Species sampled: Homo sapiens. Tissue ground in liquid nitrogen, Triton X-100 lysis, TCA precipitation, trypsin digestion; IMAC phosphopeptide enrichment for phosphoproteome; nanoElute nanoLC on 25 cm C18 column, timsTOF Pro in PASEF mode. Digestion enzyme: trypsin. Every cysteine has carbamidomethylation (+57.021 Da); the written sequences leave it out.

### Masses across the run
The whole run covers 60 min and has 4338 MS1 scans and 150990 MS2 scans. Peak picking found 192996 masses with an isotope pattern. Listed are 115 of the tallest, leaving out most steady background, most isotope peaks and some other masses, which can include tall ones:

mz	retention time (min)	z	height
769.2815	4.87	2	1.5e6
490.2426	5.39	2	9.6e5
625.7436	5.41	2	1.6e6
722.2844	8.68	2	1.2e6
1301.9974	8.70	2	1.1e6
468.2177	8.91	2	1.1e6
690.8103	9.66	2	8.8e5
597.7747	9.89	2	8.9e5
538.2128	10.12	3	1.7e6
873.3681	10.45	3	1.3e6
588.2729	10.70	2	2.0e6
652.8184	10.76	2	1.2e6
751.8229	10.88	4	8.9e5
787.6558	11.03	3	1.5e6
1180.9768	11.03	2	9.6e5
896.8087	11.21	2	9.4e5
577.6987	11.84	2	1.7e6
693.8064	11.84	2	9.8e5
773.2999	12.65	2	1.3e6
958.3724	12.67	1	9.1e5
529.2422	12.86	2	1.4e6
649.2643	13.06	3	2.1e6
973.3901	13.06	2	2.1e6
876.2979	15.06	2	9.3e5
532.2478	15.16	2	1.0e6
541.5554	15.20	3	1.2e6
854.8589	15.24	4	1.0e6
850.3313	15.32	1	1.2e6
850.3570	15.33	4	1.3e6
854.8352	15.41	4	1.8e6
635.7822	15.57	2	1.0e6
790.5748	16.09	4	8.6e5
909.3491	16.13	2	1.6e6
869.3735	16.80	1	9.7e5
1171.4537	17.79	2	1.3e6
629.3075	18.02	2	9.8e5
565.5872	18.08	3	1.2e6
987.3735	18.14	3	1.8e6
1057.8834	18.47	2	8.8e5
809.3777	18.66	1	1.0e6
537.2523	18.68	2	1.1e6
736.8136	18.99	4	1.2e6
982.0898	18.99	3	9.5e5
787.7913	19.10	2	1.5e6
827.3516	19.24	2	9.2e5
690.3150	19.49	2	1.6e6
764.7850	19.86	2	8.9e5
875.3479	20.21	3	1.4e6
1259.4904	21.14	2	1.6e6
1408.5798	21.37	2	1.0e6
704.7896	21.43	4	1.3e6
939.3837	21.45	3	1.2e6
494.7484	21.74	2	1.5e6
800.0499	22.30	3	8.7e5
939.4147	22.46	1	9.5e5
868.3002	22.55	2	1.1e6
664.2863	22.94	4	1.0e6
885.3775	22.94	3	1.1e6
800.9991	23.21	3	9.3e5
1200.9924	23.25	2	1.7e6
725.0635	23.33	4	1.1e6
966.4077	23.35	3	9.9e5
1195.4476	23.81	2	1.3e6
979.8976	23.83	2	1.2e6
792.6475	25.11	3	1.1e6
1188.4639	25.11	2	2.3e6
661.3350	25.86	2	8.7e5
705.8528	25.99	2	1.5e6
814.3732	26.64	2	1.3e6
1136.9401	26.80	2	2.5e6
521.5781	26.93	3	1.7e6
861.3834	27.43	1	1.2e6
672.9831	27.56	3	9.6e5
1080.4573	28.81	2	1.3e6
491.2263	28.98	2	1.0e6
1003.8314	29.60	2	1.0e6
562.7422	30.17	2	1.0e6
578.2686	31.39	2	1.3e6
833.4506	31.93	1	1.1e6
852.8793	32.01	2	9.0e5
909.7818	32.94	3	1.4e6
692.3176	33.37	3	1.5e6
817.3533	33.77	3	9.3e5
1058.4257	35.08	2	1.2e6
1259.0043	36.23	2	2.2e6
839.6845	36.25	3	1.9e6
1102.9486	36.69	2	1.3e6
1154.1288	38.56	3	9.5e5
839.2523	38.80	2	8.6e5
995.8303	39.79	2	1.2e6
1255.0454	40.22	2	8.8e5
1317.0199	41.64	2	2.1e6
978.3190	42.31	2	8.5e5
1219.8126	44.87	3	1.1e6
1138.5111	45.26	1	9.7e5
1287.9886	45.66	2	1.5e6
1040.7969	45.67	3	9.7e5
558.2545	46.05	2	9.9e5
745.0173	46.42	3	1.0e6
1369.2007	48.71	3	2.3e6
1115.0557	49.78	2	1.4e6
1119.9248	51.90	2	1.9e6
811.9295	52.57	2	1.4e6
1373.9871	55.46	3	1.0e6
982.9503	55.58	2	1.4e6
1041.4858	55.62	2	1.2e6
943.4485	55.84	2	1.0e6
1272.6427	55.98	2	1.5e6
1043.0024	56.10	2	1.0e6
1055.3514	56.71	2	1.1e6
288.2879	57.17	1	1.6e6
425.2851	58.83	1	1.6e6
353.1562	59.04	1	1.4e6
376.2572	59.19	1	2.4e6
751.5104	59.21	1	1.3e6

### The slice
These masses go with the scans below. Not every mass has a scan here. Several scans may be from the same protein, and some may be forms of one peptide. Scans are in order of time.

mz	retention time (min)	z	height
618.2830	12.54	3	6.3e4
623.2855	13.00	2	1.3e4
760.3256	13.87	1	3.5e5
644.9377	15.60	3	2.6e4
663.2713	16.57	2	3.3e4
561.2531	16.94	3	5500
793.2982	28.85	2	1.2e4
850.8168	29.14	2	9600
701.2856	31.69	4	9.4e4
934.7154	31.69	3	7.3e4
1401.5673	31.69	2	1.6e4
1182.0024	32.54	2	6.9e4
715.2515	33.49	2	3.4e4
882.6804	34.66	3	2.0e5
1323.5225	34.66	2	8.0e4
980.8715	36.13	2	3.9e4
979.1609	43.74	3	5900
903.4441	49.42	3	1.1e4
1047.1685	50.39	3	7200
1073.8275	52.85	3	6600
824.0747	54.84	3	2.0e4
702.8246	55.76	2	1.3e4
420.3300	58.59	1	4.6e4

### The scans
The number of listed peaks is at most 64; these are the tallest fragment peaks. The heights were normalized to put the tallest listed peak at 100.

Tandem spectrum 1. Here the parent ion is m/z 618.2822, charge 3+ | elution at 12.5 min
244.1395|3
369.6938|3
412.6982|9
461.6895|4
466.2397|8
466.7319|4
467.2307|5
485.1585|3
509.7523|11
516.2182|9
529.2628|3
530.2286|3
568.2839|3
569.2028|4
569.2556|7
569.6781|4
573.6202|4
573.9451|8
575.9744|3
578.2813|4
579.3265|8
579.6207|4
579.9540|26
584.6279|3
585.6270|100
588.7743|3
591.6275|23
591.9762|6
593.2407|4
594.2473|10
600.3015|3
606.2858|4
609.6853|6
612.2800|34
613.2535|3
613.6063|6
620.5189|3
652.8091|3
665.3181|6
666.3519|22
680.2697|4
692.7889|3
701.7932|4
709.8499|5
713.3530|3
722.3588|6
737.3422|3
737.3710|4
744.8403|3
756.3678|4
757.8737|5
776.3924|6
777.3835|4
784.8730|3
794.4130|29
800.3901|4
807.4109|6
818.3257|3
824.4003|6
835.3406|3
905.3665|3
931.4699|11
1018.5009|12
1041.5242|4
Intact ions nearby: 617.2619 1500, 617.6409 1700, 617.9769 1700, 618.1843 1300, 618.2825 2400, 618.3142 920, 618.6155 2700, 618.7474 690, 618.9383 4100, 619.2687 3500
Fragment matches: 579.3265 is y4, 666.3519 is y5, 794.4130 is y6, 931.4699 is y7, 466.2397 is y7^2, 1018.5009 is y8, 509.7523 is y8^2, 578.2813 is y9^2, 665.3181 is y11^2, 244.1395 is b2, 835.3406 is b7, 461.6895 is b8^2, 594.2473 is b10^2, 701.7932 is b12^2, 776.3924 is y6-H2O, 777.3835 is y6-NH3, 713.3530 is y12-NH3^2, 756.3678 is y13-H3PO4^2, 593.2407 is b5-H2O, 600.3015 is b6-H3PO4, 680.2697 is b6-H2O, 737.3710 is b7-H3PO4, 818.3257 is b7-NH3, 824.4003 is b8-H3PO4, 412.6982 is b8-H3PO4^2, 588.7743 is b11-H3PO4^2, 652.8091 is b12-H3PO4^2, 692.7889 is b12-H2O^2, 585.6270 is p-H3PO4^3, 612.2800 is p-H2O^3
Likeliest peptide: RSS(+79.97)LSSHSHQSQIYR
Chance of being right: 90%
Competing matches: none
Source protein: Protein transport protein Sec16A (SEC16A, O15027)

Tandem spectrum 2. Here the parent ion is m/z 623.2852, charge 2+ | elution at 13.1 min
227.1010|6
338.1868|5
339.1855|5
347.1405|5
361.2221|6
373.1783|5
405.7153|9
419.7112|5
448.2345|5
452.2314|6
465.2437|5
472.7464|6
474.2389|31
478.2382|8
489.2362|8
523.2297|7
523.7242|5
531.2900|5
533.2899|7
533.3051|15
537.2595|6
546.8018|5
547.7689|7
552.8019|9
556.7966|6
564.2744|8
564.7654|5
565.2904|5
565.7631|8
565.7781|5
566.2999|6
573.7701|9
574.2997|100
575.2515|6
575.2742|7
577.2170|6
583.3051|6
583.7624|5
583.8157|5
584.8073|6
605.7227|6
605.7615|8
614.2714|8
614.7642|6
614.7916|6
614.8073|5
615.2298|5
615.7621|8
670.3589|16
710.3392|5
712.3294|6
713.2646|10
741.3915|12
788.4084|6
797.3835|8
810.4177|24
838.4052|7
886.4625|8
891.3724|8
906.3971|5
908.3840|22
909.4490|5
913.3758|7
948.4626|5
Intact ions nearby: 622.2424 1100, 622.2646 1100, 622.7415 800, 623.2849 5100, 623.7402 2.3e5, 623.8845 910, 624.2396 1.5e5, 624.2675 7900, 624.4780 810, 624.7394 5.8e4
Fragment matches: 533.3051 is y5, 670.3589 is y6, 741.3915 is y7, 908.3840 is y8, 523.2297 is y9^2, 338.1868 is b3, 713.2646 is b6, 913.3758 is b8, 810.4177 is y8-H3PO4, 891.3724 is y8-NH3, 405.7153 is y8-H3PO4^2, 474.2389 is y9-H3PO4^2, 478.2382 is b5-H3PO4, 886.4625 is b9-H3PO4, 574.2997 is p-H3PO4^2, 614.2714 is p-H2O^2, 614.7642 is p-NH3^2
Likeliest peptide: SLHS(+79.97)AHSLASR
Chance of being right: 99%
Competing matches: none
Source protein: Protein transport protein Sec16A (SEC16A, O15027)

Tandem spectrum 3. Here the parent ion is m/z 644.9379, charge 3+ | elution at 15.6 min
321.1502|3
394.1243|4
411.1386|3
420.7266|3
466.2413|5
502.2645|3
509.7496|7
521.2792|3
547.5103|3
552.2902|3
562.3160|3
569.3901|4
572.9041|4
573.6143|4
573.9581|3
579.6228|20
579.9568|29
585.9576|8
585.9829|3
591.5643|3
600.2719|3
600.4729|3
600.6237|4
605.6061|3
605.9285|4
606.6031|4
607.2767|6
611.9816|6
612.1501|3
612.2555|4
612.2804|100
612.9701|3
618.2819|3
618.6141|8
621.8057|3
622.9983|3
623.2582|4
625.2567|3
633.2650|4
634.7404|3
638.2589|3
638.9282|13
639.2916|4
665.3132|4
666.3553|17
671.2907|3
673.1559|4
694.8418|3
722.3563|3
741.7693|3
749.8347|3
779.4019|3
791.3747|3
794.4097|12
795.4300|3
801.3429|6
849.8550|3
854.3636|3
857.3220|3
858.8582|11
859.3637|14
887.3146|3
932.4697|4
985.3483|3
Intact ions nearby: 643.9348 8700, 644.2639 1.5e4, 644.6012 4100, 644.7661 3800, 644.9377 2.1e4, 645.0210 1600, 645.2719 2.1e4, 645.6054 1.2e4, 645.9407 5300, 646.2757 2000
Fragment matches: 666.3553 is y5, 794.4097 is y6, 466.2413 is y7^2, 509.7496 is y8^2, 621.8057 is y10^2, 665.3132 is y11^2, 741.7693 is b12^2, 321.1502 is y2-NH3, 612.2804 is p-H3PO4^3, 638.9282 is p-H2O^3
Likeliest peptide: RS(+79.97)S(+79.97)LSSHSHQSQIYR
Chance of being right: 20%
Competing matches: RS(+79.97)SLS(+79.97)SHSHQSQIYR - 20%; RSS(+79.97)LS(+79.97)SHSHQSQIYR - 20%; RSS(+79.97)LSS(+79.97)HSHQSQIYR - 5%
The peaks do not settle the modification site.
Source protein: Protein transport protein Sec16A (SEC16A, O15027), if the peptide is right

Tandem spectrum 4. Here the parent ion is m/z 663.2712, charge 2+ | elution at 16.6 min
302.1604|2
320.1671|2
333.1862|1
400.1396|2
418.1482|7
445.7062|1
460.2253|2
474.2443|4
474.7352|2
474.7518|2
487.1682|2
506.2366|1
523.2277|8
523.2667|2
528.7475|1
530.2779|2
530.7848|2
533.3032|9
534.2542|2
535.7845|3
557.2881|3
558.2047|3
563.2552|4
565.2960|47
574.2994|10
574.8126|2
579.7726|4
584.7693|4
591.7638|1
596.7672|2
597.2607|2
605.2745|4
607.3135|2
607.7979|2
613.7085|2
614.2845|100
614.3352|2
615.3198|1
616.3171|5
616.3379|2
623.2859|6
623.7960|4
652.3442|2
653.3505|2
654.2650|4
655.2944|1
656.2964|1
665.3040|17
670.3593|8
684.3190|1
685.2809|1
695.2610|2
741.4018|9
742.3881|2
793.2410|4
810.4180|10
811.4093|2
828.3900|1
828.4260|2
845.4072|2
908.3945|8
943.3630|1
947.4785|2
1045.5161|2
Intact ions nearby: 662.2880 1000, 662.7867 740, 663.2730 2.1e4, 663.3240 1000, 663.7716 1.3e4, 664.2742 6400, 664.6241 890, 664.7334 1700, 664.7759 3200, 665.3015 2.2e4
Relative to scan 2, this peptide measures about 79.97 Da heavier. The peaks in common include scan 2's y5, y6, y7, y8 and y9^2. Shifted by that mass: scan 2's b3 to 418.1482, b6 to 793.2410.
Fragment matches: 333.1862 is y3, 533.3032 is y5, 670.3593 is y6, 741.4018 is y7, 908.3945 is y8, 523.2277 is y9^2, 579.7726 is y10^2, 418.1482 is b3, 793.2410 is b6, 652.3442 is y6-H2O, 810.4180 is y8-H3PO4, 947.4785 is y9-H3PO4, 474.2443 is y9-H3PO4^2, 530.7848 is y10-H3PO4^2, 320.1671 is b3-H3PO4, 400.1396 is b3-H2O, 487.1682 is b4-H3PO4, 558.2047 is b5-H3PO4, 695.2610 is b6-H3PO4, 614.2845 is p-H3PO4^2, 654.2650 is p-H2O^2
Likeliest peptide: S(+79.97)LHS(+79.97)AHSLASR
Chance of being right: 99%
Competing matches: none
Source protein: Protein transport protein Sec16A (SEC16A, O15027)

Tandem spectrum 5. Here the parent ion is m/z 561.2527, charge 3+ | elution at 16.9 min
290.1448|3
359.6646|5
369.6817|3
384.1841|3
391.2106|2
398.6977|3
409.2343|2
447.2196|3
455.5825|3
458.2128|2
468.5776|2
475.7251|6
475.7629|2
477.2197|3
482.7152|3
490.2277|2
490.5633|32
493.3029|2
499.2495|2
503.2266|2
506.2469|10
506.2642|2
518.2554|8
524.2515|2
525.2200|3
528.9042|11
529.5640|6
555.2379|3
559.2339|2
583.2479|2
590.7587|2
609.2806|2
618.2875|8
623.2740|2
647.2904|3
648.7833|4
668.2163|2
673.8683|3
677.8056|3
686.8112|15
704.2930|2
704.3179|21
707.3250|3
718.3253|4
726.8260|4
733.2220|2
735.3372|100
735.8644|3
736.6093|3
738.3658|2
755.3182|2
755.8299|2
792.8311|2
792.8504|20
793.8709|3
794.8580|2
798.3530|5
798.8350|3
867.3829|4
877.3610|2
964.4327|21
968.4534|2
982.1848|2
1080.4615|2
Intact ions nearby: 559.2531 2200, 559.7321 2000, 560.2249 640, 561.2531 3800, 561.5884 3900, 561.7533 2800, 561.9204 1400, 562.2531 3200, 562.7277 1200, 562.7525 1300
Fragment matches: 290.1448 is y2, 518.2554 is y4, 647.2904 is y5, 704.3179 is y6, 867.3829 is y7, 964.4327 is y8, 482.7152 is y8^2, 618.2875 is y10^2, 686.8112 is y11^2, 458.2128 is y11^3, 735.3372 is y12^2, 490.5633 is y12^3, 792.8504 is y13^2, 528.9042 is y13^3, 718.3253 is b6, 359.6646 is b6^2, 609.2806 is y10-H2O^2, 677.8056 is y11-H2O^2, 726.8260 is y12-NH3^2, 798.3530 is b7-NH3, 506.2469 is int. DPHR
Likeliest peptide: PDPHRDPYGEEVDR
Chance of being right: 99%
Competing matches: none
Source protein: Protein transport protein Sec16A (SEC16A, O15027)

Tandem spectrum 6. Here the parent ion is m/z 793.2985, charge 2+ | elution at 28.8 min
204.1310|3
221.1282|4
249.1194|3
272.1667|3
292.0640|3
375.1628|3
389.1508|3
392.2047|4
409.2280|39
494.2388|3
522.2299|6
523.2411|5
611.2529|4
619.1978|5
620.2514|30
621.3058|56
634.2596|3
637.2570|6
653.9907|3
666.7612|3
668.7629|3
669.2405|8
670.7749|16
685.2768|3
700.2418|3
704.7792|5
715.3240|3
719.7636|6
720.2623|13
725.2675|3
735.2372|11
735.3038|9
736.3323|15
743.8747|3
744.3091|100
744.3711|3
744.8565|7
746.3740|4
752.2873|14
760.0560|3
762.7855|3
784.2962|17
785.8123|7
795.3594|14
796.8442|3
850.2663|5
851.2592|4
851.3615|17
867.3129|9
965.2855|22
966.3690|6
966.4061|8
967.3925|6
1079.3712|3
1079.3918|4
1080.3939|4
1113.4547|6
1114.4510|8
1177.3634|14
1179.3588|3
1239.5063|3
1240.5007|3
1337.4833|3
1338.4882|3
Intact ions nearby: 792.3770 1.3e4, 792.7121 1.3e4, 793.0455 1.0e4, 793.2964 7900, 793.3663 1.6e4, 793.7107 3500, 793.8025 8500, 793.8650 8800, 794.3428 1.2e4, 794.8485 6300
Fragment matches: 409.2280 is y3, 621.3058 is y5, 736.3323 is y6, 851.3615 is y7, 1113.4547 is y9, 1337.4833 is y11, 669.2405 is y11^2, 719.7636 is y12^2, 249.1194 is b2, 735.2372 is b6, 850.2663 is b7, 965.2855 is b8, 1177.3634 is b10, 392.2047 is y3-NH3, 1239.5063 is y11-H3PO4, 620.2514 is y11-H3PO4^2, 670.7749 is y12-H3PO4^2, 375.1628 is b4-H3PO4, 522.2299 is b5-H3PO4, 637.2570 is b6-H3PO4, 752.2873 is b7-H3PO4, 867.3129 is b8-H3PO4, 1079.3918 is b10-H3PO4, 221.1282 is a2, 744.3091 is p-H3PO4^2, 784.2962 is p-H2O^2, 1080.3939 is b10-H3PO4 M+1, 1114.4510 is y9 M+1, 1240.5007 is y11-H3PO4 M+1, 1338.4882 is y11 M+1
Likeliest peptide: FTGS(+79.97)FDDDPDPHR
Chance of being right: 99%
Competing matches: none
Source protein: Protein transport protein Sec16A (SEC16A, O15027)

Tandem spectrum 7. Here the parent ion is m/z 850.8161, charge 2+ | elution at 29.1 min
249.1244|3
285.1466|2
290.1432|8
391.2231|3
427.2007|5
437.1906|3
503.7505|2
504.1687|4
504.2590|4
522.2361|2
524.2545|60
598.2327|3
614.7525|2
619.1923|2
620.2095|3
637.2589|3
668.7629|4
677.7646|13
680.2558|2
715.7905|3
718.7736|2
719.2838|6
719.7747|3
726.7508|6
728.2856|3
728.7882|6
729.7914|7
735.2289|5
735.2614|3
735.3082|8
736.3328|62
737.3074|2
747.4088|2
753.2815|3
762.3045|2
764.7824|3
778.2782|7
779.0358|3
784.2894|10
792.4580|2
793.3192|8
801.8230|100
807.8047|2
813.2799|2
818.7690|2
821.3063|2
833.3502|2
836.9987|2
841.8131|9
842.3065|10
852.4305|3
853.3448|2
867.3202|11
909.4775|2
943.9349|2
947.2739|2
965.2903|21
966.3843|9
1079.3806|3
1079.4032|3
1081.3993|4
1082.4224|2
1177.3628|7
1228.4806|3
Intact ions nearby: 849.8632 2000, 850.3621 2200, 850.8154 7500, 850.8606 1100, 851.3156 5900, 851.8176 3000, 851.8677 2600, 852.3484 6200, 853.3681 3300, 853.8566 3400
Relative to scan 6, this peptide measures about 115.04 Da heavier. The peaks in common include that scan's b2, b6, b8 and b10. Shifted by that mass, divided by the ion's charge: that scan's y3 to 524.2545 (y4 here), y5 to 736.3328 (y6 here), y7 to 966.3843 (y8 here), y9 to 1228.4806 (y10 here), y11^2 to 726.7508 (y12^2 here).
Fragment matches: 290.1432 is y2, 427.2007 is y3, 524.2545 is y4, 736.3328 is y6, 966.3843 is y8, 1081.3993 is y9, 1228.4806 is y10, 614.7525 is y10^2, 726.7508 is y12^2, 249.1244 is b2, 620.2095 is b5, 735.2289 is b6, 965.2903 is b8, 1177.3628 is b10, 784.2894 is b13^2, 833.3502 is y7-H2O, 677.7646 is y12-H3PO4^2, 728.2856 is y13-H3PO4^2, 522.2361 is b5-H3PO4, 637.2589 is b6-H3PO4, 867.3202 is b8-H3PO4, 947.2739 is b8-H2O, 1079.4032 is b10-H3PO4, 735.3082 is b13-H3PO4^2, 801.8230 is p-H3PO4^2, 841.8131 is p-H2O^2, 842.3065 is p-NH3^2, 728.7882 is y13-H3PO4^2 M+1
Likeliest peptide: FTGS(+79.97)FDDDPDPHRD
Chance of being right: 99%
Competing matches: none
Source protein: Protein transport protein Sec16A (SEC16A, O15027)

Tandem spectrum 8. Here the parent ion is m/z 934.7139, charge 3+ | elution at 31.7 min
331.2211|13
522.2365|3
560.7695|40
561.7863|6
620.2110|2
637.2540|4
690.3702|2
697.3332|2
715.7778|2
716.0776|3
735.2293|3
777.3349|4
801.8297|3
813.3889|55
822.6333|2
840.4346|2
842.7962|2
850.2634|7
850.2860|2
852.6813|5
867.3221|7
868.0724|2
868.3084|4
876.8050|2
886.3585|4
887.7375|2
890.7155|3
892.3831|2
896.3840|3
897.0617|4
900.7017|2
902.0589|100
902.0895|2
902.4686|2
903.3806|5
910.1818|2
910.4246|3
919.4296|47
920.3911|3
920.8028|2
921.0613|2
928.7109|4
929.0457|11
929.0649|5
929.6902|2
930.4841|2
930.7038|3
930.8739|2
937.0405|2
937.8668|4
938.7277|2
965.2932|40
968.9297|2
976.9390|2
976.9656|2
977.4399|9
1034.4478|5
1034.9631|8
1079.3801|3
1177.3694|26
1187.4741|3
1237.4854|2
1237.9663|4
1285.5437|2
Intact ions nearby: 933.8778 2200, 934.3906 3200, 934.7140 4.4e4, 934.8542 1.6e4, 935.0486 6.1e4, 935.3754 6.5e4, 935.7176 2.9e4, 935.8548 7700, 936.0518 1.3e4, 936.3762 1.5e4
Relative to scan 7, this peptide measures about 1101.50 Da heavier. The peaks in common include that scan's b5, b6, b8 and b10.
Fragment matches: 331.2211 is y2, 560.7695 is y9^2, 813.3889 is y13^2, 919.4296 is y15^2, 976.9390 is y16^2, 1034.4478 is y17^2, 620.2110 is b5, 735.2293 is b6, 850.2634 is b7, 965.2932 is b8, 1177.3694 is b10, 910.4246 is y15-H2O^2, 522.2365 is b5-H3PO4, 637.2540 is b6-H3PO4, 867.3221 is b8-H3PO4, 1079.3801 is b10-H3PO4, 1187.4741 is b21-H3PO4^2, 902.0589 is p-H3PO4^3, 928.7109 is p-H2O^3, 929.0457 is p-NH3^3
Likeliest peptide: FTGS(+79.97)FDDDPDPHRDPYGEEVDRR
Chance of being right: 55%
Competing matches: FT(+79.97)GSFDDDPDPHRDPYGEEVDRR - 30%
The peaks do not settle the modification site.
Source protein: Protein transport protein Sec16A (SEC16A, O15027)

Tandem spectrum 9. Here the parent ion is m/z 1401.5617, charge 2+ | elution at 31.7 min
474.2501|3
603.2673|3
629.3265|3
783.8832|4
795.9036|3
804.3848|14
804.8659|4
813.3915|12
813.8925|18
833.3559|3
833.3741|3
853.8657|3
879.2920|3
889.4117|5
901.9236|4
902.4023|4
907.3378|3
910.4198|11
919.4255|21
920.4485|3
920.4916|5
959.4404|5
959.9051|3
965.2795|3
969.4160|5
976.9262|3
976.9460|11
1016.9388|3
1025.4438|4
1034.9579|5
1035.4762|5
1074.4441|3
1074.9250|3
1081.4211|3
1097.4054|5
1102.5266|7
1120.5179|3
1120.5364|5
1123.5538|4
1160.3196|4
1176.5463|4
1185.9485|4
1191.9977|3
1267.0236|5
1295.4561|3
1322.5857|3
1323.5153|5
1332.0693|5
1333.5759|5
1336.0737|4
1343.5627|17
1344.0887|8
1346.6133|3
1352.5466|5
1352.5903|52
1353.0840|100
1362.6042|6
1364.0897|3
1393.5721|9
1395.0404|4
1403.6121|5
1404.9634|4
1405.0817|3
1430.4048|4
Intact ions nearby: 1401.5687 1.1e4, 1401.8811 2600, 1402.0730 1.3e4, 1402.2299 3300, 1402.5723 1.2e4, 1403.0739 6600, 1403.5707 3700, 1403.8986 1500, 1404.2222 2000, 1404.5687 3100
Fragment matches: 1120.5364 is y9, 813.3915 is y13^2, 919.4255 is y15^2, 976.9460 is y16^2, 1102.5266 is y9-H2O, 804.3848 is y13-H2O^2, 910.4198 is y15-H2O^2, 1025.4438 is y17-H2O^2, 1352.5903 is p-H3PO4^2, 813.8925 is y13^2 M+1, 1353.0840 is p-H3PO4^2 M+1
Likeliest peptide: FTGS(+79.97)FDDDPDPHRDPYGEEVDRR
Chance of being right: 40%
Competing matches: FT(+79.97)GSFDDDPDPHRDPYGEEVDRR - 15%
The peaks do not settle the modification site.
Source protein: Protein transport protein Sec16A (SEC16A, O15027), if the peptide is right

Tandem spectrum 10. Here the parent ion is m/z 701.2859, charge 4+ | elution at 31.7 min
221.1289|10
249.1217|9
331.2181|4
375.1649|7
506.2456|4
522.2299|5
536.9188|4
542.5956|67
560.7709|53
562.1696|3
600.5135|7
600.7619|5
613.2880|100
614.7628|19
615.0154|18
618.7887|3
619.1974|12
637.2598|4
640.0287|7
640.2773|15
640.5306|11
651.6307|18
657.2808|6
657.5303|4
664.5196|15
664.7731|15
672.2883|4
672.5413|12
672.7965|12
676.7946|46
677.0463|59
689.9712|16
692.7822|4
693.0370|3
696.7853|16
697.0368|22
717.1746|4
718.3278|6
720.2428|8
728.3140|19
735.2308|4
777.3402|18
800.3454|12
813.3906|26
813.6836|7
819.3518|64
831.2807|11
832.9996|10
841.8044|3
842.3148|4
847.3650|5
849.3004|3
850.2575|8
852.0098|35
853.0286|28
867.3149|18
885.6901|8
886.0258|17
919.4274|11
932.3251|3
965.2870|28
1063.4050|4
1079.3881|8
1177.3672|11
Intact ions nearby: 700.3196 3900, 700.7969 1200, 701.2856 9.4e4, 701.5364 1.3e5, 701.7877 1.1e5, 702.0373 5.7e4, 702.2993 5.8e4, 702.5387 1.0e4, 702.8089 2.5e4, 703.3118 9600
Against scan 7, the neutral mass is about 1101.50 Da heavier. The peaks in common include scan 7's b2, b6, b8 and b10.
Fragment matches: 331.2181 is y2, 560.7709 is y9^2, 813.3906 is y13^2, 542.5956 is y13^3, 919.4274 is y15^2, 613.2880 is y15^3, 651.6307 is y16^3, 689.9712 is y17^3, 728.3140 is y18^3, 777.3402 is y19^3, 832.9996 is y20^3, 852.0098 is y21^3, 885.6901 is y22^3, 664.5196 is y22^4, 249.1217 is b2, 735.2308 is b6, 850.2575 is b7, 965.2870 is b8, 1177.3672 is b10, 841.8044 is b14^2, 375.1649 is b4-H3PO4, 522.2299 is b5-H3PO4, 637.2598 is b6-H3PO4, 867.3149 is b8-H3PO4, 1079.3881 is b10-H3PO4, 221.1289 is a2, 676.7946 is p-H3PO4^4, 696.7853 is p-H2O^4, 697.0368 is p-NH3^4, 506.2456 is int. DPHR, 718.3278 is int. PDPHRD, 664.7731 is y22^4 M+1, 677.0463 is p-H3PO4^4 M+1, 886.0258 is y22^3 M+1
Likeliest peptide: FTGS(+79.97)FDDDPDPHRDPYGEEVDRR
Chance of being right: 95%
Competing matches: none
Source protein: Protein transport protein Sec16A (SEC16A, O15027)

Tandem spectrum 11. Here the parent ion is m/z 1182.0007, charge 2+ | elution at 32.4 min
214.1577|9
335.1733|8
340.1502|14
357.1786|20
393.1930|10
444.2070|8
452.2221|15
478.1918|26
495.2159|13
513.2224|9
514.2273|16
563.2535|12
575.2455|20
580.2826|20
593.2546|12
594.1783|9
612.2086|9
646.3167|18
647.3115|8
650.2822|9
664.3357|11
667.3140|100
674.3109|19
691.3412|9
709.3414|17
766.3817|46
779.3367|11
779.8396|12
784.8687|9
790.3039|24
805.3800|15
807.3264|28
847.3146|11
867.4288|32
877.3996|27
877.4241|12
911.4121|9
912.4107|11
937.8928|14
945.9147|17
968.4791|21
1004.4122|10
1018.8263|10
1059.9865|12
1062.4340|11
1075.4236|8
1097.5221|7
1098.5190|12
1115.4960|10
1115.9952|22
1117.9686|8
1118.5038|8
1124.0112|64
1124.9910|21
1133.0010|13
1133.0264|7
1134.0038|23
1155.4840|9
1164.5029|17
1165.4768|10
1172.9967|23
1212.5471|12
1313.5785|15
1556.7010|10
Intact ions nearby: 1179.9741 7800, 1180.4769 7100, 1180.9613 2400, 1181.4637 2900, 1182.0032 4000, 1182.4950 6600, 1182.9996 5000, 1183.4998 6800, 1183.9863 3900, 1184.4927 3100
Fragment matches: 452.2221 is y3, 580.2826 is y4, 667.3140 is y5, 766.3817 is y6, 867.4288 is y7, 968.4791 is y8, 1097.5221 is y9, 1212.5471 is y10, 1313.5785 is y11, 1117.9686 is y20^2, 357.1786 is b3, 444.2070 is b4, 807.3264 is b7, 563.2535 is y4-NH3, 650.2822 is y5-NH3, 911.4121 is y17-H3PO4^2, 340.1502 is b3-NH3, 513.2224 is b5-H3PO4, 594.1783 is b5-NH3, 709.3414 is b7-H3PO4, 790.3039 is b7-NH3, 847.3146 is b8-NH3, 214.1577 is a2, 779.3367 is a7, 1133.0264 is p-H3PO4^2, 1172.9967 is p-H2O^2
Likeliest peptide: QIDSS(+79.97)PVGGETDETTVSQNYR
Chance of being right: 99%
Competing matches: none
Source protein: Protein transport protein Sec16A (SEC16A, O15027)

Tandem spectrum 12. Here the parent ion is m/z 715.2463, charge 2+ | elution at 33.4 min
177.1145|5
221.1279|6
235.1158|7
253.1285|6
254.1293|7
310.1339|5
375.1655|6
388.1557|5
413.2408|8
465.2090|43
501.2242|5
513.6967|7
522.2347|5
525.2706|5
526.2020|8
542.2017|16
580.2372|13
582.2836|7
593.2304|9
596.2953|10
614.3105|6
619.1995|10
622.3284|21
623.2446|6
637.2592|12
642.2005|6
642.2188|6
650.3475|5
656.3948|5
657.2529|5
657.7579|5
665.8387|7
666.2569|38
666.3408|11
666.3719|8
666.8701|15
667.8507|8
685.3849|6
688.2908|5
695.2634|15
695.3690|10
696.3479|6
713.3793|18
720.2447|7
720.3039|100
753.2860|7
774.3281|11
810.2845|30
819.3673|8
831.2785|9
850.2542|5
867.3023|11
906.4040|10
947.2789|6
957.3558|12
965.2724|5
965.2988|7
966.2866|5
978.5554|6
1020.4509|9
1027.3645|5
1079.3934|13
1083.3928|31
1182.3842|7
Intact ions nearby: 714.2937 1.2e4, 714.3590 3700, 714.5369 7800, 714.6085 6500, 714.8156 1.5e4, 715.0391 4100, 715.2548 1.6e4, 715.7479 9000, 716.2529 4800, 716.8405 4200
Relative to scan 6, the neutral mass is about 156.10 Da lighter. Recurring here: that scan's b7 and b8. Shifted by that mass: scan 6's y3 to 253.1285 (y2 here), y5 to 465.2090 (y4 here), y6 to 580.2372 (y5 here), y7 to 695.2634 (y6 here), y9 to 957.3558 (y8 here).
Fragment matches: 253.1285 is y2, 465.2090 is y4, 580.2372 is y5, 695.2634 is y6, 810.2845 is y7, 957.3558 is y8, 850.2542 is b7, 965.2988 is b8, 513.6967 is y9-H3PO4^2, 1083.3928 is y10-H3PO4, 542.2017 is y10-H3PO4^2, 375.1655 is b4-H3PO4, 522.2347 is b5-H3PO4, 637.2592 is b6-H3PO4, 867.3023 is b8-H3PO4, 947.2789 is b8-H2O, 1079.3934 is b10-H3PO4, 221.1279 is a2, 666.2569 is p-H3PO4^2
Likeliest peptide: FTGS(+79.97)FDDDPDPH
Chance of being right: 98%
Competing matches: none
Source protein: Protein transport protein Sec16A (SEC16A, O15027)

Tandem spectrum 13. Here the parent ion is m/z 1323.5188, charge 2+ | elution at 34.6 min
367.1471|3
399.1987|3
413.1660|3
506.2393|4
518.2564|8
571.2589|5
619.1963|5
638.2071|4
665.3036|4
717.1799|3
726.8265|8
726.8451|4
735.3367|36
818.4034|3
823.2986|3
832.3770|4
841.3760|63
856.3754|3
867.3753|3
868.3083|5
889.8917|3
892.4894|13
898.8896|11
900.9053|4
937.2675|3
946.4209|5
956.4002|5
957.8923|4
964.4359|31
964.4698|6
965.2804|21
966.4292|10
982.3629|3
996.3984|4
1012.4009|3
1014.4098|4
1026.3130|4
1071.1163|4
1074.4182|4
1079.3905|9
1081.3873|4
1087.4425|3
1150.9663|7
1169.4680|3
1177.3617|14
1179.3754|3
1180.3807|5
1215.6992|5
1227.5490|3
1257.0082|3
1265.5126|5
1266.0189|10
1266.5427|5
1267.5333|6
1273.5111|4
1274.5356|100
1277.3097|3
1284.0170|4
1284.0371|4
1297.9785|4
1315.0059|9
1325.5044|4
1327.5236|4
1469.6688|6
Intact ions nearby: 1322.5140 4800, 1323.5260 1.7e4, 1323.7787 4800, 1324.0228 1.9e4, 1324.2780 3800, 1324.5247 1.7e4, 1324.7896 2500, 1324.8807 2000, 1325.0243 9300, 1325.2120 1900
Against scan 10, this peptide measures about 156.09 Da lighter. Shared peaks include scan 10's b8 and b10. Moved by the same mass, divided by the ion's charge: scan 10's y13^2 to 735.3367 (y12^2 here), y15^2 to 841.3760 (y14^2 here).
Fragment matches: 518.2564 is y4, 867.3753 is y7, 964.4359 is y8, 1469.6688 is y12, 735.3367 is y12^2, 841.3760 is y14^2, 898.8896 is y15^2, 956.4002 is y16^2, 1087.4425 is y18^2, 965.2804 is b8, 1177.3617 is b10, 946.4209 is y8-H2O, 726.8265 is y12-NH3^2, 832.3770 is y14-H2O^2, 889.8917 is y15-H2O^2, 1079.3905 is b10-H3PO4, 1274.5356 is p-H3PO4^2, 1315.0059 is p-NH3^2
Likeliest peptide: FTGS(+79.97)FDDDPDPHRDPYGEEVDR
Chance of being right: 65%
Competing matches: FT(+79.97)GSFDDDPDPHRDPYGEEVDR - 20%
The peaks do not settle the modification site.
Source protein: Protein transport protein Sec16A (SEC16A, O15027)

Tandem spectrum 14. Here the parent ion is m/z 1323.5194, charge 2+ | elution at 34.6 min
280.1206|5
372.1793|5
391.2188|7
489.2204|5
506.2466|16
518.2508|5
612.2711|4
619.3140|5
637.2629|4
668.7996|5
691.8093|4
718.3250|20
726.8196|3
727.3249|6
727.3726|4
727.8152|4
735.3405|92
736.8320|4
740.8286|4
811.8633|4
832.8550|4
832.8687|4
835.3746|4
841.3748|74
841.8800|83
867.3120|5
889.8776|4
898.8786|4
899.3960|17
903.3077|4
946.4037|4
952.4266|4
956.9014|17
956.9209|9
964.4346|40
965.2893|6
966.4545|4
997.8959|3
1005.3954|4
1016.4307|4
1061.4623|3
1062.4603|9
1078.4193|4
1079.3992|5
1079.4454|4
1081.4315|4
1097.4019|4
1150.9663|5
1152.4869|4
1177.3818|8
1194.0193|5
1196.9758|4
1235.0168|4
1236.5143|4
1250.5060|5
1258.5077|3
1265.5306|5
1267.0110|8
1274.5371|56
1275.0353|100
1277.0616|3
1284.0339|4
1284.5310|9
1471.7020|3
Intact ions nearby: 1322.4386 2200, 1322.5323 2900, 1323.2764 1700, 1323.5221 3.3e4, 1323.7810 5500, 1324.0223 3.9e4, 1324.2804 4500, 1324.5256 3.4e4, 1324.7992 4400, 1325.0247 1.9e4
Compared with scan 10, the neutral mass is about 156.09 Da lighter. Shared peaks include scan 10's b8 and b10. Shifted by that mass, divided by the ion's charge: that scan's y13^2 to 735.3405 (y12^2 here), y15^2 to 841.3748 (y14^2 here).
Fragment matches: 518.2508 is y4, 964.4346 is y8, 1079.4454 is y9, 735.3405 is y12^2, 841.3748 is y14^2, 898.8786 is y15^2, 965.2893 is b8, 1177.3818 is b10, 372.1793 is y3-NH3, 946.4037 is y8-H2O, 1061.4623 is y9-H2O, 726.8196 is y12-NH3^2, 832.8687 is y14-NH3^2, 889.8776 is y15-H2O^2, 1005.3954 is y17-NH3^2, 637.2629 is b6-H3PO4, 867.3120 is b8-H3PO4, 1079.3992 is b10-H3PO4, 1274.5371 is p-H3PO4^2, 391.2188 is int. PHR, 506.2466 is int. DPHR, 718.3250 is int. PDPHRD, 727.3249 is y12-NH3^2 M+1, 841.8800 is y14^2 M+1, 1275.0353 is p-H3PO4^2 M+1
Likeliest peptide: FTGS(+79.97)FDDDPDPHRDPYGEEVDR
Chance of being right: 65%
Competing matches: FT(+79.97)GSFDDDPDPHRDPYGEEVDR - 25%
The peaks do not settle the modification site.
Source protein: Protein transport protein Sec16A (SEC16A, O15027)

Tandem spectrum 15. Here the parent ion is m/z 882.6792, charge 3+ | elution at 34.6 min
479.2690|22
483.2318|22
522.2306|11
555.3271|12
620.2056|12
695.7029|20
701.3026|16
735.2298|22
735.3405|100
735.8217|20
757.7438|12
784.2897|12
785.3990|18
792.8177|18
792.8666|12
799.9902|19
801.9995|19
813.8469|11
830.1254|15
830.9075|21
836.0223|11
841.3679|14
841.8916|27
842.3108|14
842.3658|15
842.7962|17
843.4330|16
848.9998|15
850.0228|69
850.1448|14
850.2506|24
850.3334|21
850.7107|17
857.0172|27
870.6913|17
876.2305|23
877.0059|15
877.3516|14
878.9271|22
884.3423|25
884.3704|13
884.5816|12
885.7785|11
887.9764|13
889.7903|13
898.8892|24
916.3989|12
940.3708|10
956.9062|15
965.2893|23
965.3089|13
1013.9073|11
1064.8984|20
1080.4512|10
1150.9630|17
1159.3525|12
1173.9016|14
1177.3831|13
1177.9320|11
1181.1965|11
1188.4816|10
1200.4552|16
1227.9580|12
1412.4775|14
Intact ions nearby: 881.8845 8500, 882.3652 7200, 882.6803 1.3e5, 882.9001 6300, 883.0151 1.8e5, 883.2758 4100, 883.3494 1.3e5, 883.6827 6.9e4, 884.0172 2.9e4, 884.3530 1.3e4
Compared with scan 10, this peptide measures about 156.10 Da lighter. The peaks in common include that scan's b6, b7, b8 and b10. Shifted by that mass, divided by the ion's charge: scan 10's y13^2 to 735.3405 (y12^2 here), y15^2 to 841.3679 (y14^2 here).
Fragment matches: 735.3405 is y12^2, 792.8666 is y13^2, 841.3679 is y14^2, 898.8892 is y15^2, 1013.9073 is y17^2, 620.2056 is b5, 735.2298 is b6, 850.2506 is b7, 965.2893 is b8, 1177.3831 is b10, 784.2897 is b13^2, 1064.8984 is b18^2, 522.2306 is b5-H3PO4, 1159.3525 is b10-H2O, 792.8177 is b14-H3PO4^2, 1080.4512 is b19-H3PO4^2, 1227.9580 is b21-NH3^2, 850.0228 is p-H3PO4^3, 877.0059 is p-NH3^3
Likeliest peptide: FTGS(+79.97)FDDDPDPHRDPYGEEVDR
Chance of being right: 55%
Competing matches: FT(+79.97)GSFDDDPDPHRDPYGEEVDR - 30%
The peaks do not settle the modification site.
Source protein: Protein transport protein Sec16A (SEC16A, O15027)

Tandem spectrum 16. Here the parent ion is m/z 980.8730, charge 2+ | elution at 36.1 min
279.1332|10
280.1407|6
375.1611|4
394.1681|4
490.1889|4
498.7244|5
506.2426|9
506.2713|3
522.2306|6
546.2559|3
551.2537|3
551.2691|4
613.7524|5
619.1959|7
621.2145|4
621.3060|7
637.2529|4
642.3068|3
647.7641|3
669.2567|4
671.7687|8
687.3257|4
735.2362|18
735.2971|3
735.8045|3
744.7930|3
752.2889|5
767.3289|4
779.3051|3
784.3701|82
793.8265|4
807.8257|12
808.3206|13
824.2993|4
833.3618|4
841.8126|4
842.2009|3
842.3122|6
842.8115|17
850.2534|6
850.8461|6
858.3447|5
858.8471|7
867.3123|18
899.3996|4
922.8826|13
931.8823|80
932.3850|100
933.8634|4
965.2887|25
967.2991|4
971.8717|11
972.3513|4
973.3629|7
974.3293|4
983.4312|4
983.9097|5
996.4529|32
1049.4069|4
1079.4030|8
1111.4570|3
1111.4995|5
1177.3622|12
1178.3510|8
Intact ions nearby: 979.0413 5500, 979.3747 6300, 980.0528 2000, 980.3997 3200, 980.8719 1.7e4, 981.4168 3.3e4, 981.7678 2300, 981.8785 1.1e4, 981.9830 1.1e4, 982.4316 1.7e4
Against scan 7, this peptide measures about 260.11 Da heavier. The peaks in common include that scan's b6, b8 and b10. Shifted by that mass, divided by the ion's charge: that scan's y3 to 687.3257 (y5 here), y4 to 784.3701 (y6 here), y6 to 996.4529 (y8 here), y10^2 to 744.7930 (y12^2 here).
Fragment matches: 279.1332 is y2, 394.1681 is y3, 687.3257 is y5, 784.3701 is y6, 899.3996 is y7, 996.4529 is y8, 498.7244 is y8^2, 1111.4995 is y9, 613.7524 is y10^2, 744.7930 is y12^2, 735.2362 is b6, 850.2534 is b7, 965.2887 is b8, 1177.3622 is b10, 841.8126 is b14^2, 735.8045 is y12-H2O^2, 779.3051 is y13-H3PO4^2, 807.8257 is y14-H3PO4^2, 858.3447 is y15-H3PO4^2, 375.1611 is b4-H3PO4, 522.2306 is b5-H3PO4, 637.2529 is b6-H3PO4, 752.2889 is b7-H3PO4, 867.3123 is b8-H3PO4, 1079.4030 is b10-H3PO4, 735.2971 is b13-H3PO4^2, 931.8823 is p-H3PO4^2, 971.8717 is p-H2O^2, 972.3513 is p-NH3^2, 506.2426 is int. DPHR, 808.3206 is y14-H3PO4^2 M+1, 842.3122 is b14^2 M+1, 858.8471 is y15-H3PO4^2 M+1, 932.3850 is p-H3PO4^2 M+1
Likeliest peptide: FTGS(+79.97)FDDDPDPHRDPY
Chance of being right: 98%
Competing matches: none
Source protein: Protein transport protein Sec16A (SEC16A, O15027)

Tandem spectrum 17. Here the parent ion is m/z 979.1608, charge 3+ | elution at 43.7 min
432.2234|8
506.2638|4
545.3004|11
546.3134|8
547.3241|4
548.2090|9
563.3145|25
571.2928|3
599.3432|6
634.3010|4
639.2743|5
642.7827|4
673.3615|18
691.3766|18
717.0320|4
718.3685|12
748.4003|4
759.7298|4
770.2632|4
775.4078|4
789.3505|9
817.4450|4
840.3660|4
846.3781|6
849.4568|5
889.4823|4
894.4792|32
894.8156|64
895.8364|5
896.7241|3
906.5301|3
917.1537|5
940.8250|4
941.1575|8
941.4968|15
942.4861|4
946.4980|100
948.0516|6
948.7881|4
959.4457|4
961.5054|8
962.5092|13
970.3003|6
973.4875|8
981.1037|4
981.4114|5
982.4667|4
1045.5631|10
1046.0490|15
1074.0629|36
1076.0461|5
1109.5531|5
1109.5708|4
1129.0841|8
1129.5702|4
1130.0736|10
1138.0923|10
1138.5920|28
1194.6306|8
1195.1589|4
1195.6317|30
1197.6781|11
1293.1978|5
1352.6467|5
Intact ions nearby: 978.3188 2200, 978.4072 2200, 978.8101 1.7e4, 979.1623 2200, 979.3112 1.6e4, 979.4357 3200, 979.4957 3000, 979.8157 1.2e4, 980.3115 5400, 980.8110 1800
Fragment matches: 718.3685 is y6, 817.4450 is y7, 1197.6781 is y11, 599.3432 is y11^2, 961.5054 is y18^2, 1074.0629 is y21^2, 1138.0923 is y22^2, 1194.6306 is y23^2, 894.4792 is y26^3, 548.2090 is b5, 789.3505 is b7, 846.3781 is b8, 1109.5531 is b22^2, 1129.0841 is y22-H2O^2, 1129.5702 is y22-NH3^2, 563.3145 is b6-H3PO4, 691.3766 is b7-H3PO4, 748.4003 is b8-H3PO4, 946.4980 is p-H3PO4^3, 973.4875 is p-NH3^3, 894.8156 is y26^3 M+1, 1130.0736 is y22-NH3^2 M+1
Likeliest peptide: SS(+79.97)PPVLQGPAPAGFSQHPGLLVPHTHAR
Chance of being right: 55%
Competing matches: S(+79.97)SPPVLQGPAPAGFSQHPGLLVPHTHAR - 30%
The peaks do not settle the modification site.
Source protein: Protein transport protein Sec16A (SEC16A, O15027)

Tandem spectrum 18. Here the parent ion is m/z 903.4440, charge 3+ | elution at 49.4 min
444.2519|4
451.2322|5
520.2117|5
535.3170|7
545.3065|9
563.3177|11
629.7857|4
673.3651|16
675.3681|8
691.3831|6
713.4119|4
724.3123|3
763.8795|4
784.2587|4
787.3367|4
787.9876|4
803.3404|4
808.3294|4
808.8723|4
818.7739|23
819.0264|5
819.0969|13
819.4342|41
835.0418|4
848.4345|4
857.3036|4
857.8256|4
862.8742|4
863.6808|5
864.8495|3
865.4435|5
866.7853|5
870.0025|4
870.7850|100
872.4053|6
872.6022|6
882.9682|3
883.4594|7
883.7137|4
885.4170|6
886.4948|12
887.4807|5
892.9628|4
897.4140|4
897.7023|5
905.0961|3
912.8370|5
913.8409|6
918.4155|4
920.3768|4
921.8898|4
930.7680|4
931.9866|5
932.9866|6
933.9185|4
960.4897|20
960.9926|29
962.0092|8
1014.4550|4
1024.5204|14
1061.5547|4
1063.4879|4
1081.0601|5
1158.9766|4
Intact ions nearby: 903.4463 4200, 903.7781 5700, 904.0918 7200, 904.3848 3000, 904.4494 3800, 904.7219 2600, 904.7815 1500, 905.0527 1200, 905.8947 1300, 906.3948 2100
Fragment matches: 763.8795 is y14^2, 883.4594 is y17^2, 931.9866 is y18^2, 960.4897 is y19^2, 1024.5204 is y20^2, 1081.0601 is y21^2, 1014.4550 is b10, 918.4155 is b18^2, 563.3177 is b6-H3PO4, 691.3831 is b7-H3PO4, 870.7850 is p-H3PO4^3, 535.3170 is int. PPVLQ, 960.9926 is y19^2 M+1
Likeliest peptide: S(+79.97)SPPVLQGPAPAGFSQHPGLLVPHTH
Chance of being right: 45%
Competing matches: SS(+79.97)PPVLQGPAPAGFSQHPGLLVPHTH - 35%
The peaks do not settle the modification site.
Source protein: Protein transport protein Sec16A (SEC16A, O15027)

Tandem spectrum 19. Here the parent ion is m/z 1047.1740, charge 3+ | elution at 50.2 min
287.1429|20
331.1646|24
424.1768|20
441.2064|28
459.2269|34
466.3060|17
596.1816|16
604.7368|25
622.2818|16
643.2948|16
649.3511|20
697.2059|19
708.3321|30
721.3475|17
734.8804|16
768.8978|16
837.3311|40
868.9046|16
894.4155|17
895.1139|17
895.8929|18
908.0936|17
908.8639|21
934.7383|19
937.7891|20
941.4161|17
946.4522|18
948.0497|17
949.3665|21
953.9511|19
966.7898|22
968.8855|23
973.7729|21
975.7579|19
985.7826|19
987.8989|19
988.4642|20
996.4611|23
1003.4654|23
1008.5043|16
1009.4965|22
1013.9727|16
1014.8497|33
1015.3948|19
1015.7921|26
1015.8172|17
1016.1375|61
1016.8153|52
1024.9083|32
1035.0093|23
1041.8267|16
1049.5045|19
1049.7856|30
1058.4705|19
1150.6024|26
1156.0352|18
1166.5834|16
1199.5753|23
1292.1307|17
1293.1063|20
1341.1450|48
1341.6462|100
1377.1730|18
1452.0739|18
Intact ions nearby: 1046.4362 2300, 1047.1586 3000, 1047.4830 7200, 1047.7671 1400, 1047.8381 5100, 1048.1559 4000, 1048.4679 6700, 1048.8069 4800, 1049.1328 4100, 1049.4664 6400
Fragment matches: 1058.4705 is y9, 1009.4965 is y18^2, 1341.1450 is y25^2, 331.1646 is b4, 459.2269 is b5, 643.2948 is b7, 768.8978 is y14-H3PO4^2, 1049.5045 is y19-NH3^2, 441.2064 is b5-H2O, 1341.6462 is y25^2 M+1
Likeliest peptide: GSVSQPSTPSPPKPTGIFQTSANSS(+79.97)FEPVK
Chance of being right: 25%
Competing matches: GSVSQPSTPSPPKPTGIFQTSANS(+79.97)SFEPVK - 20%
The peaks do not settle the modification site.
Source protein: Protein transport protein Sec16A (SEC16A, O15027), if the peptide is right

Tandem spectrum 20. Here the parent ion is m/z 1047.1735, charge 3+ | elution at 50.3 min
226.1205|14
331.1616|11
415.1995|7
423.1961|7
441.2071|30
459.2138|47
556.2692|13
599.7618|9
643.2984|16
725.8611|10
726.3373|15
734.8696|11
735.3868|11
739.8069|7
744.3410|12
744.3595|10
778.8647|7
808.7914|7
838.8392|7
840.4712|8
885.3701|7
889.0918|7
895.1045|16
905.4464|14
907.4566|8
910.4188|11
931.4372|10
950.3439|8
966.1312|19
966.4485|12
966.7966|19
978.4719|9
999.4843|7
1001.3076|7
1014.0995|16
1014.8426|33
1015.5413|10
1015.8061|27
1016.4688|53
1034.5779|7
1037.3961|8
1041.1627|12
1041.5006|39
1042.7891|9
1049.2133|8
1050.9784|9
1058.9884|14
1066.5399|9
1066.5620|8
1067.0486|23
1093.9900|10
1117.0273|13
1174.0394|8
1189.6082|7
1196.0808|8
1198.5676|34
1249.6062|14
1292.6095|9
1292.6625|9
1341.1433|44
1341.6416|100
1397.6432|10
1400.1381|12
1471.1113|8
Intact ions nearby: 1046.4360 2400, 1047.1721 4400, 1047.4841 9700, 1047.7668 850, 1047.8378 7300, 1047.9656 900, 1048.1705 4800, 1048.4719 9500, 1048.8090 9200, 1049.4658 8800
Fragment matches: 907.4566 is y8, 978.4719 is y9, 905.4464 is y17^2, 1066.5620 is y20^2, 1198.5676 is y22^2, 1292.6095 is y24^2, 1341.1433 is y25^2, 331.1616 is b4, 459.2138 is b5, 556.2692 is b6, 643.2984 is b7, 744.3595 is b8, 1117.0273 is b22^2, 1174.0394 is b23^2, 226.1205 is b3-H2O, 441.2071 is b5-H2O, 726.3373 is b8-H2O, 910.4188 is b10-H3PO4, 1041.1627 is p-H2O^3, 1041.5006 is p-NH3^3, 1341.6416 is y25^2 M+1
Likeliest peptide: GSVSQPSTPS(+79.97)PPKPTGIFQTSANSSFEPVK
Chance of being right: 80%
Competing matches: none
Source protein: Protein transport protein Sec16A (SEC16A, O15027), if the peptide is right

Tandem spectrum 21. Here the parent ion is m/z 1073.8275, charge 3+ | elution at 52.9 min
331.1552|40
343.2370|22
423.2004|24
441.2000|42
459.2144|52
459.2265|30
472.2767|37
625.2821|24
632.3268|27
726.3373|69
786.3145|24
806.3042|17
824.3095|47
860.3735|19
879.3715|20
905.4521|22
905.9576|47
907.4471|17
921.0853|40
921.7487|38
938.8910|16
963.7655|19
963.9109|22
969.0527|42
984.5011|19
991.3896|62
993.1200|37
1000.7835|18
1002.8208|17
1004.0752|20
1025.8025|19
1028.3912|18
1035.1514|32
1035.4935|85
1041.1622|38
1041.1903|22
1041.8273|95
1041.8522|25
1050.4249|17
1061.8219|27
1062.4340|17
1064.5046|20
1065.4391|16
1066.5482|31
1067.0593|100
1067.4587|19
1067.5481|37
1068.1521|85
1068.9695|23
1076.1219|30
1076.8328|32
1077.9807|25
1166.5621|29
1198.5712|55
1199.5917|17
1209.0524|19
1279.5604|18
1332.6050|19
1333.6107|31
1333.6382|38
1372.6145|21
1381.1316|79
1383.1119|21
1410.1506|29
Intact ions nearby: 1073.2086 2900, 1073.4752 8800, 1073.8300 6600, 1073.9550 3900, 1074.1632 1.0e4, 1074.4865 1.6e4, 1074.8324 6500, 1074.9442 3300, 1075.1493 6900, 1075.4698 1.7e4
Fragment matches: 343.2370 is y3, 472.2767 is y4, 907.4471 is y8, 1166.5621 is y11, 905.4521 is y17^2, 1066.5482 is y20^2, 1198.5712 is y22^2, 1332.6050 is y24^2, 1381.1316 is y25^2, 1025.8025 is y28^3, 331.1552 is b4, 459.2144 is b5, 824.3095 is b8, 1077.9807 is b20^2, 1372.6145 is y25-NH3^2, 441.2000 is b5-H2O, 625.2821 is b7-H2O, 726.3373 is b8-H3PO4, 806.3042 is b8-H2O, 1068.9695 is b20-H2O^2, 1041.1622 is p-H3PO4^3, 1068.1521 is p-NH3^3, 905.9576 is y17^2 M+1
Likeliest peptide: GSVSQPST(+79.97)PS(+79.97)PPKPTGIFQTSANSSFEPVK
Chance of being right: 55%
Competing matches: GSVSQPS(+79.97)TPS(+79.97)PPKPTGIFQTSANSSFEPVK - 20%; GSVS(+79.97)QPSTPS(+79.97)PPKPTGIFQTSANSSFEPVK - 10%; GS(+79.97)VSQPSTPS(+79.97)PPKPTGIFQTSANSSFEPVK - 5%
The peaks do not settle the modification site.
Source protein: Protein transport protein Sec16A (SEC16A, O15027)

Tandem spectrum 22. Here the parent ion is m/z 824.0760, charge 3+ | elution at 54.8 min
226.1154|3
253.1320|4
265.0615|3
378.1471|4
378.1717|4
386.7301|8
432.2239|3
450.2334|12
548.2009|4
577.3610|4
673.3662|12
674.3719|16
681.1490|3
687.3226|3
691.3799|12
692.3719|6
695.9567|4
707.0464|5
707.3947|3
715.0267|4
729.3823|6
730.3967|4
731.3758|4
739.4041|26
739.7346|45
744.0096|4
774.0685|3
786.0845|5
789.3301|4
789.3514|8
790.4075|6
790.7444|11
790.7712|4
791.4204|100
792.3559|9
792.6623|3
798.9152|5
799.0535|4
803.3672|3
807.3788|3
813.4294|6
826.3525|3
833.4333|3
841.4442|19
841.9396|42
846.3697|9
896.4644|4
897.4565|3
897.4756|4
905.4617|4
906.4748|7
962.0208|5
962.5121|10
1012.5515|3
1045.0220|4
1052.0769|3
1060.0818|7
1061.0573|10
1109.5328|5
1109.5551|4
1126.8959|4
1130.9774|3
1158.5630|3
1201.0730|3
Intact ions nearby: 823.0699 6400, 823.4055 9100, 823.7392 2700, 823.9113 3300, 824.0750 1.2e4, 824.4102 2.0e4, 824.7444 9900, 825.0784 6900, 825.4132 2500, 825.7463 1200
Fragment matches: 253.1320 is y2, 841.4442 is y17^2, 905.4617 is y18^2, 962.0208 is y19^2, 1060.0818 is y21^2, 739.4041 is y22^3, 548.2009 is b5, 789.3514 is b7, 846.3697 is b8, 1109.5551 is b22^2, 896.4644 is y18-H2O^2, 450.2334 is b5-H3PO4, 691.3799 is b7-H3PO4, 791.4204 is p-H3PO4^3, 739.7346 is y22^3 M+1
Likeliest peptide: S(+79.97)SPPVLQGPAPAGFSQHPGLLVPH
Chance of being right: 30%
Competing matches: SS(+79.97)PPVLQGPAPAGFSQHPGLLVPH - 25%
The peaks do not settle the modification site.
Source protein: Protein transport protein Sec16A (SEC16A, O15027), if the peptide is right

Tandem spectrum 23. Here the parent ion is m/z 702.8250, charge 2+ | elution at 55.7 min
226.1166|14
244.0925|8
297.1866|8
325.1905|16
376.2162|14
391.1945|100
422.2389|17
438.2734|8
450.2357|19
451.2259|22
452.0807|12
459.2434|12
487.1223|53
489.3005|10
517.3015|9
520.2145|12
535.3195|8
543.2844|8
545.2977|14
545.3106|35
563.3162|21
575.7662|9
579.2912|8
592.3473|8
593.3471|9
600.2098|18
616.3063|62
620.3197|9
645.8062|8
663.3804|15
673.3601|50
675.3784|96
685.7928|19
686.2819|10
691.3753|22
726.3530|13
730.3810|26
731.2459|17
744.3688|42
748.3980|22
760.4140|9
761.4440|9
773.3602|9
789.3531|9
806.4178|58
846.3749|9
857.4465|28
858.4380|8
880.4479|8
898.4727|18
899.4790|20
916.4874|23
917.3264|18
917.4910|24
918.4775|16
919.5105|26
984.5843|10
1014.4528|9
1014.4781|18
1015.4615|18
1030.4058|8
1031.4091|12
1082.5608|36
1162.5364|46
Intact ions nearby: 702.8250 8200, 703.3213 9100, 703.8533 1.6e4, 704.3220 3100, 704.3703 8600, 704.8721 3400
Fragment matches: 391.1945 is y4, 616.3063 is y7, 744.3688 is y8, 857.4465 is y9, 789.3531 is b7, 846.3749 is b8, 1014.4781 is b10, 450.2357 is b5-H3PO4, 563.3162 is b6-H3PO4, 691.3753 is b7-H3PO4, 748.3980 is b8-H3PO4, 916.4874 is b10-H3PO4, 226.1166 is int. GPA, 438.2734 is int. PVLQ, 535.3195 is int. PPVLQ, 592.3473 is int. PPVLQG, 917.4910 is b10-H3PO4 M+1
Likeliest peptide: SS(+79.97)PPVLQGPAPAGF
Chance of being right: 70%
Competing matches: S(+79.97)SPPVLQGPAPAGF - 15%
The peaks do not settle the modification site.
Source protein: Protein transport protein Sec16A (SEC16A, O15027)

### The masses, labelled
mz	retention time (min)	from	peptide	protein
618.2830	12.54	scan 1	RSS(+79.97)LSSHSHQSQIYR	SEC16A
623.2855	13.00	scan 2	SLHS(+79.97)AHSLASR	SEC16A
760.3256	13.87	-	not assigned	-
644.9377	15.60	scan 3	RS(+79.97)S(+79.97)LSSHSHQSQIYR (only a guess)	SEC16A, if the peptide is right
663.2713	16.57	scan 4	S(+79.97)LHS(+79.97)AHSLASR	SEC16A
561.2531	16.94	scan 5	PDPHRDPYGEEVDR	SEC16A
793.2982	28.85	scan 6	FTGS(+79.97)FDDDPDPHR	SEC16A
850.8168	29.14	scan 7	FTGS(+79.97)FDDDPDPHRD	SEC16A
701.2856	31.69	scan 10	FTGS(+79.97)FDDDPDPHRDPYGEEVDRR	SEC16A
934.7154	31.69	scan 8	FTGS(+79.97)FDDDPDPHRDPYGEEVDRR (site uncertain)	SEC16A
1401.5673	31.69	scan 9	FTGS(+79.97)FDDDPDPHRDPYGEEVDRR (only a guess)	SEC16A, if the peptide is right
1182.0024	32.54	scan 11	QIDSS(+79.97)PVGGETDETTVSQNYR	SEC16A
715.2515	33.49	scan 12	FTGS(+79.97)FDDDPDPH	SEC16A
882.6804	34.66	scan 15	FTGS(+79.97)FDDDPDPHRDPYGEEVDR (site uncertain)	SEC16A
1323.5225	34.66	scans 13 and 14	FTGS(+79.97)FDDDPDPHRDPYGEEVDR (site uncertain)	SEC16A
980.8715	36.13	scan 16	FTGS(+79.97)FDDDPDPHRDPY	SEC16A
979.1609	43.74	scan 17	SS(+79.97)PPVLQGPAPAGFSQHPGLLVPHTHAR (site uncertain)	SEC16A
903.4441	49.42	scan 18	S(+79.97)SPPVLQGPAPAGFSQHPGLLVPHTH (site uncertain)	SEC16A
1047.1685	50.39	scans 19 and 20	GSVSQPSTPS(+79.97)PPKPTGIFQTSANSSFEPVK (uncertain)	SEC16A, if the peptide is right
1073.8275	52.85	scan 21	GSVSQPST(+79.97)PS(+79.97)PPKPTGIFQTSANSSFEPVK (site uncertain)	SEC16A
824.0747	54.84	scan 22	S(+79.97)SPPVLQGPAPAGFSQHPGLLVPH (only a guess)	SEC16A, if the peptide is right
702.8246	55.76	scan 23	SS(+79.97)PPVLQGPAPAGF (site uncertain)	SEC16A
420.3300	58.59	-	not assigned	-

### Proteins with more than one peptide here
- Scans 1, 2, 4, 5, 6, 7, 8, 10, 11, 12, 13, 14, 15, 16, 17, 18, 21 and 23: 14 peptides of Protein transport protein Sec16A (SEC16A, O15027). These scans cover residues 73-100, 565-615, 1324-1346 and 1356-1381 of its 2357 residues. Scans 3, 9, 19, 20 and 22 may belong here too.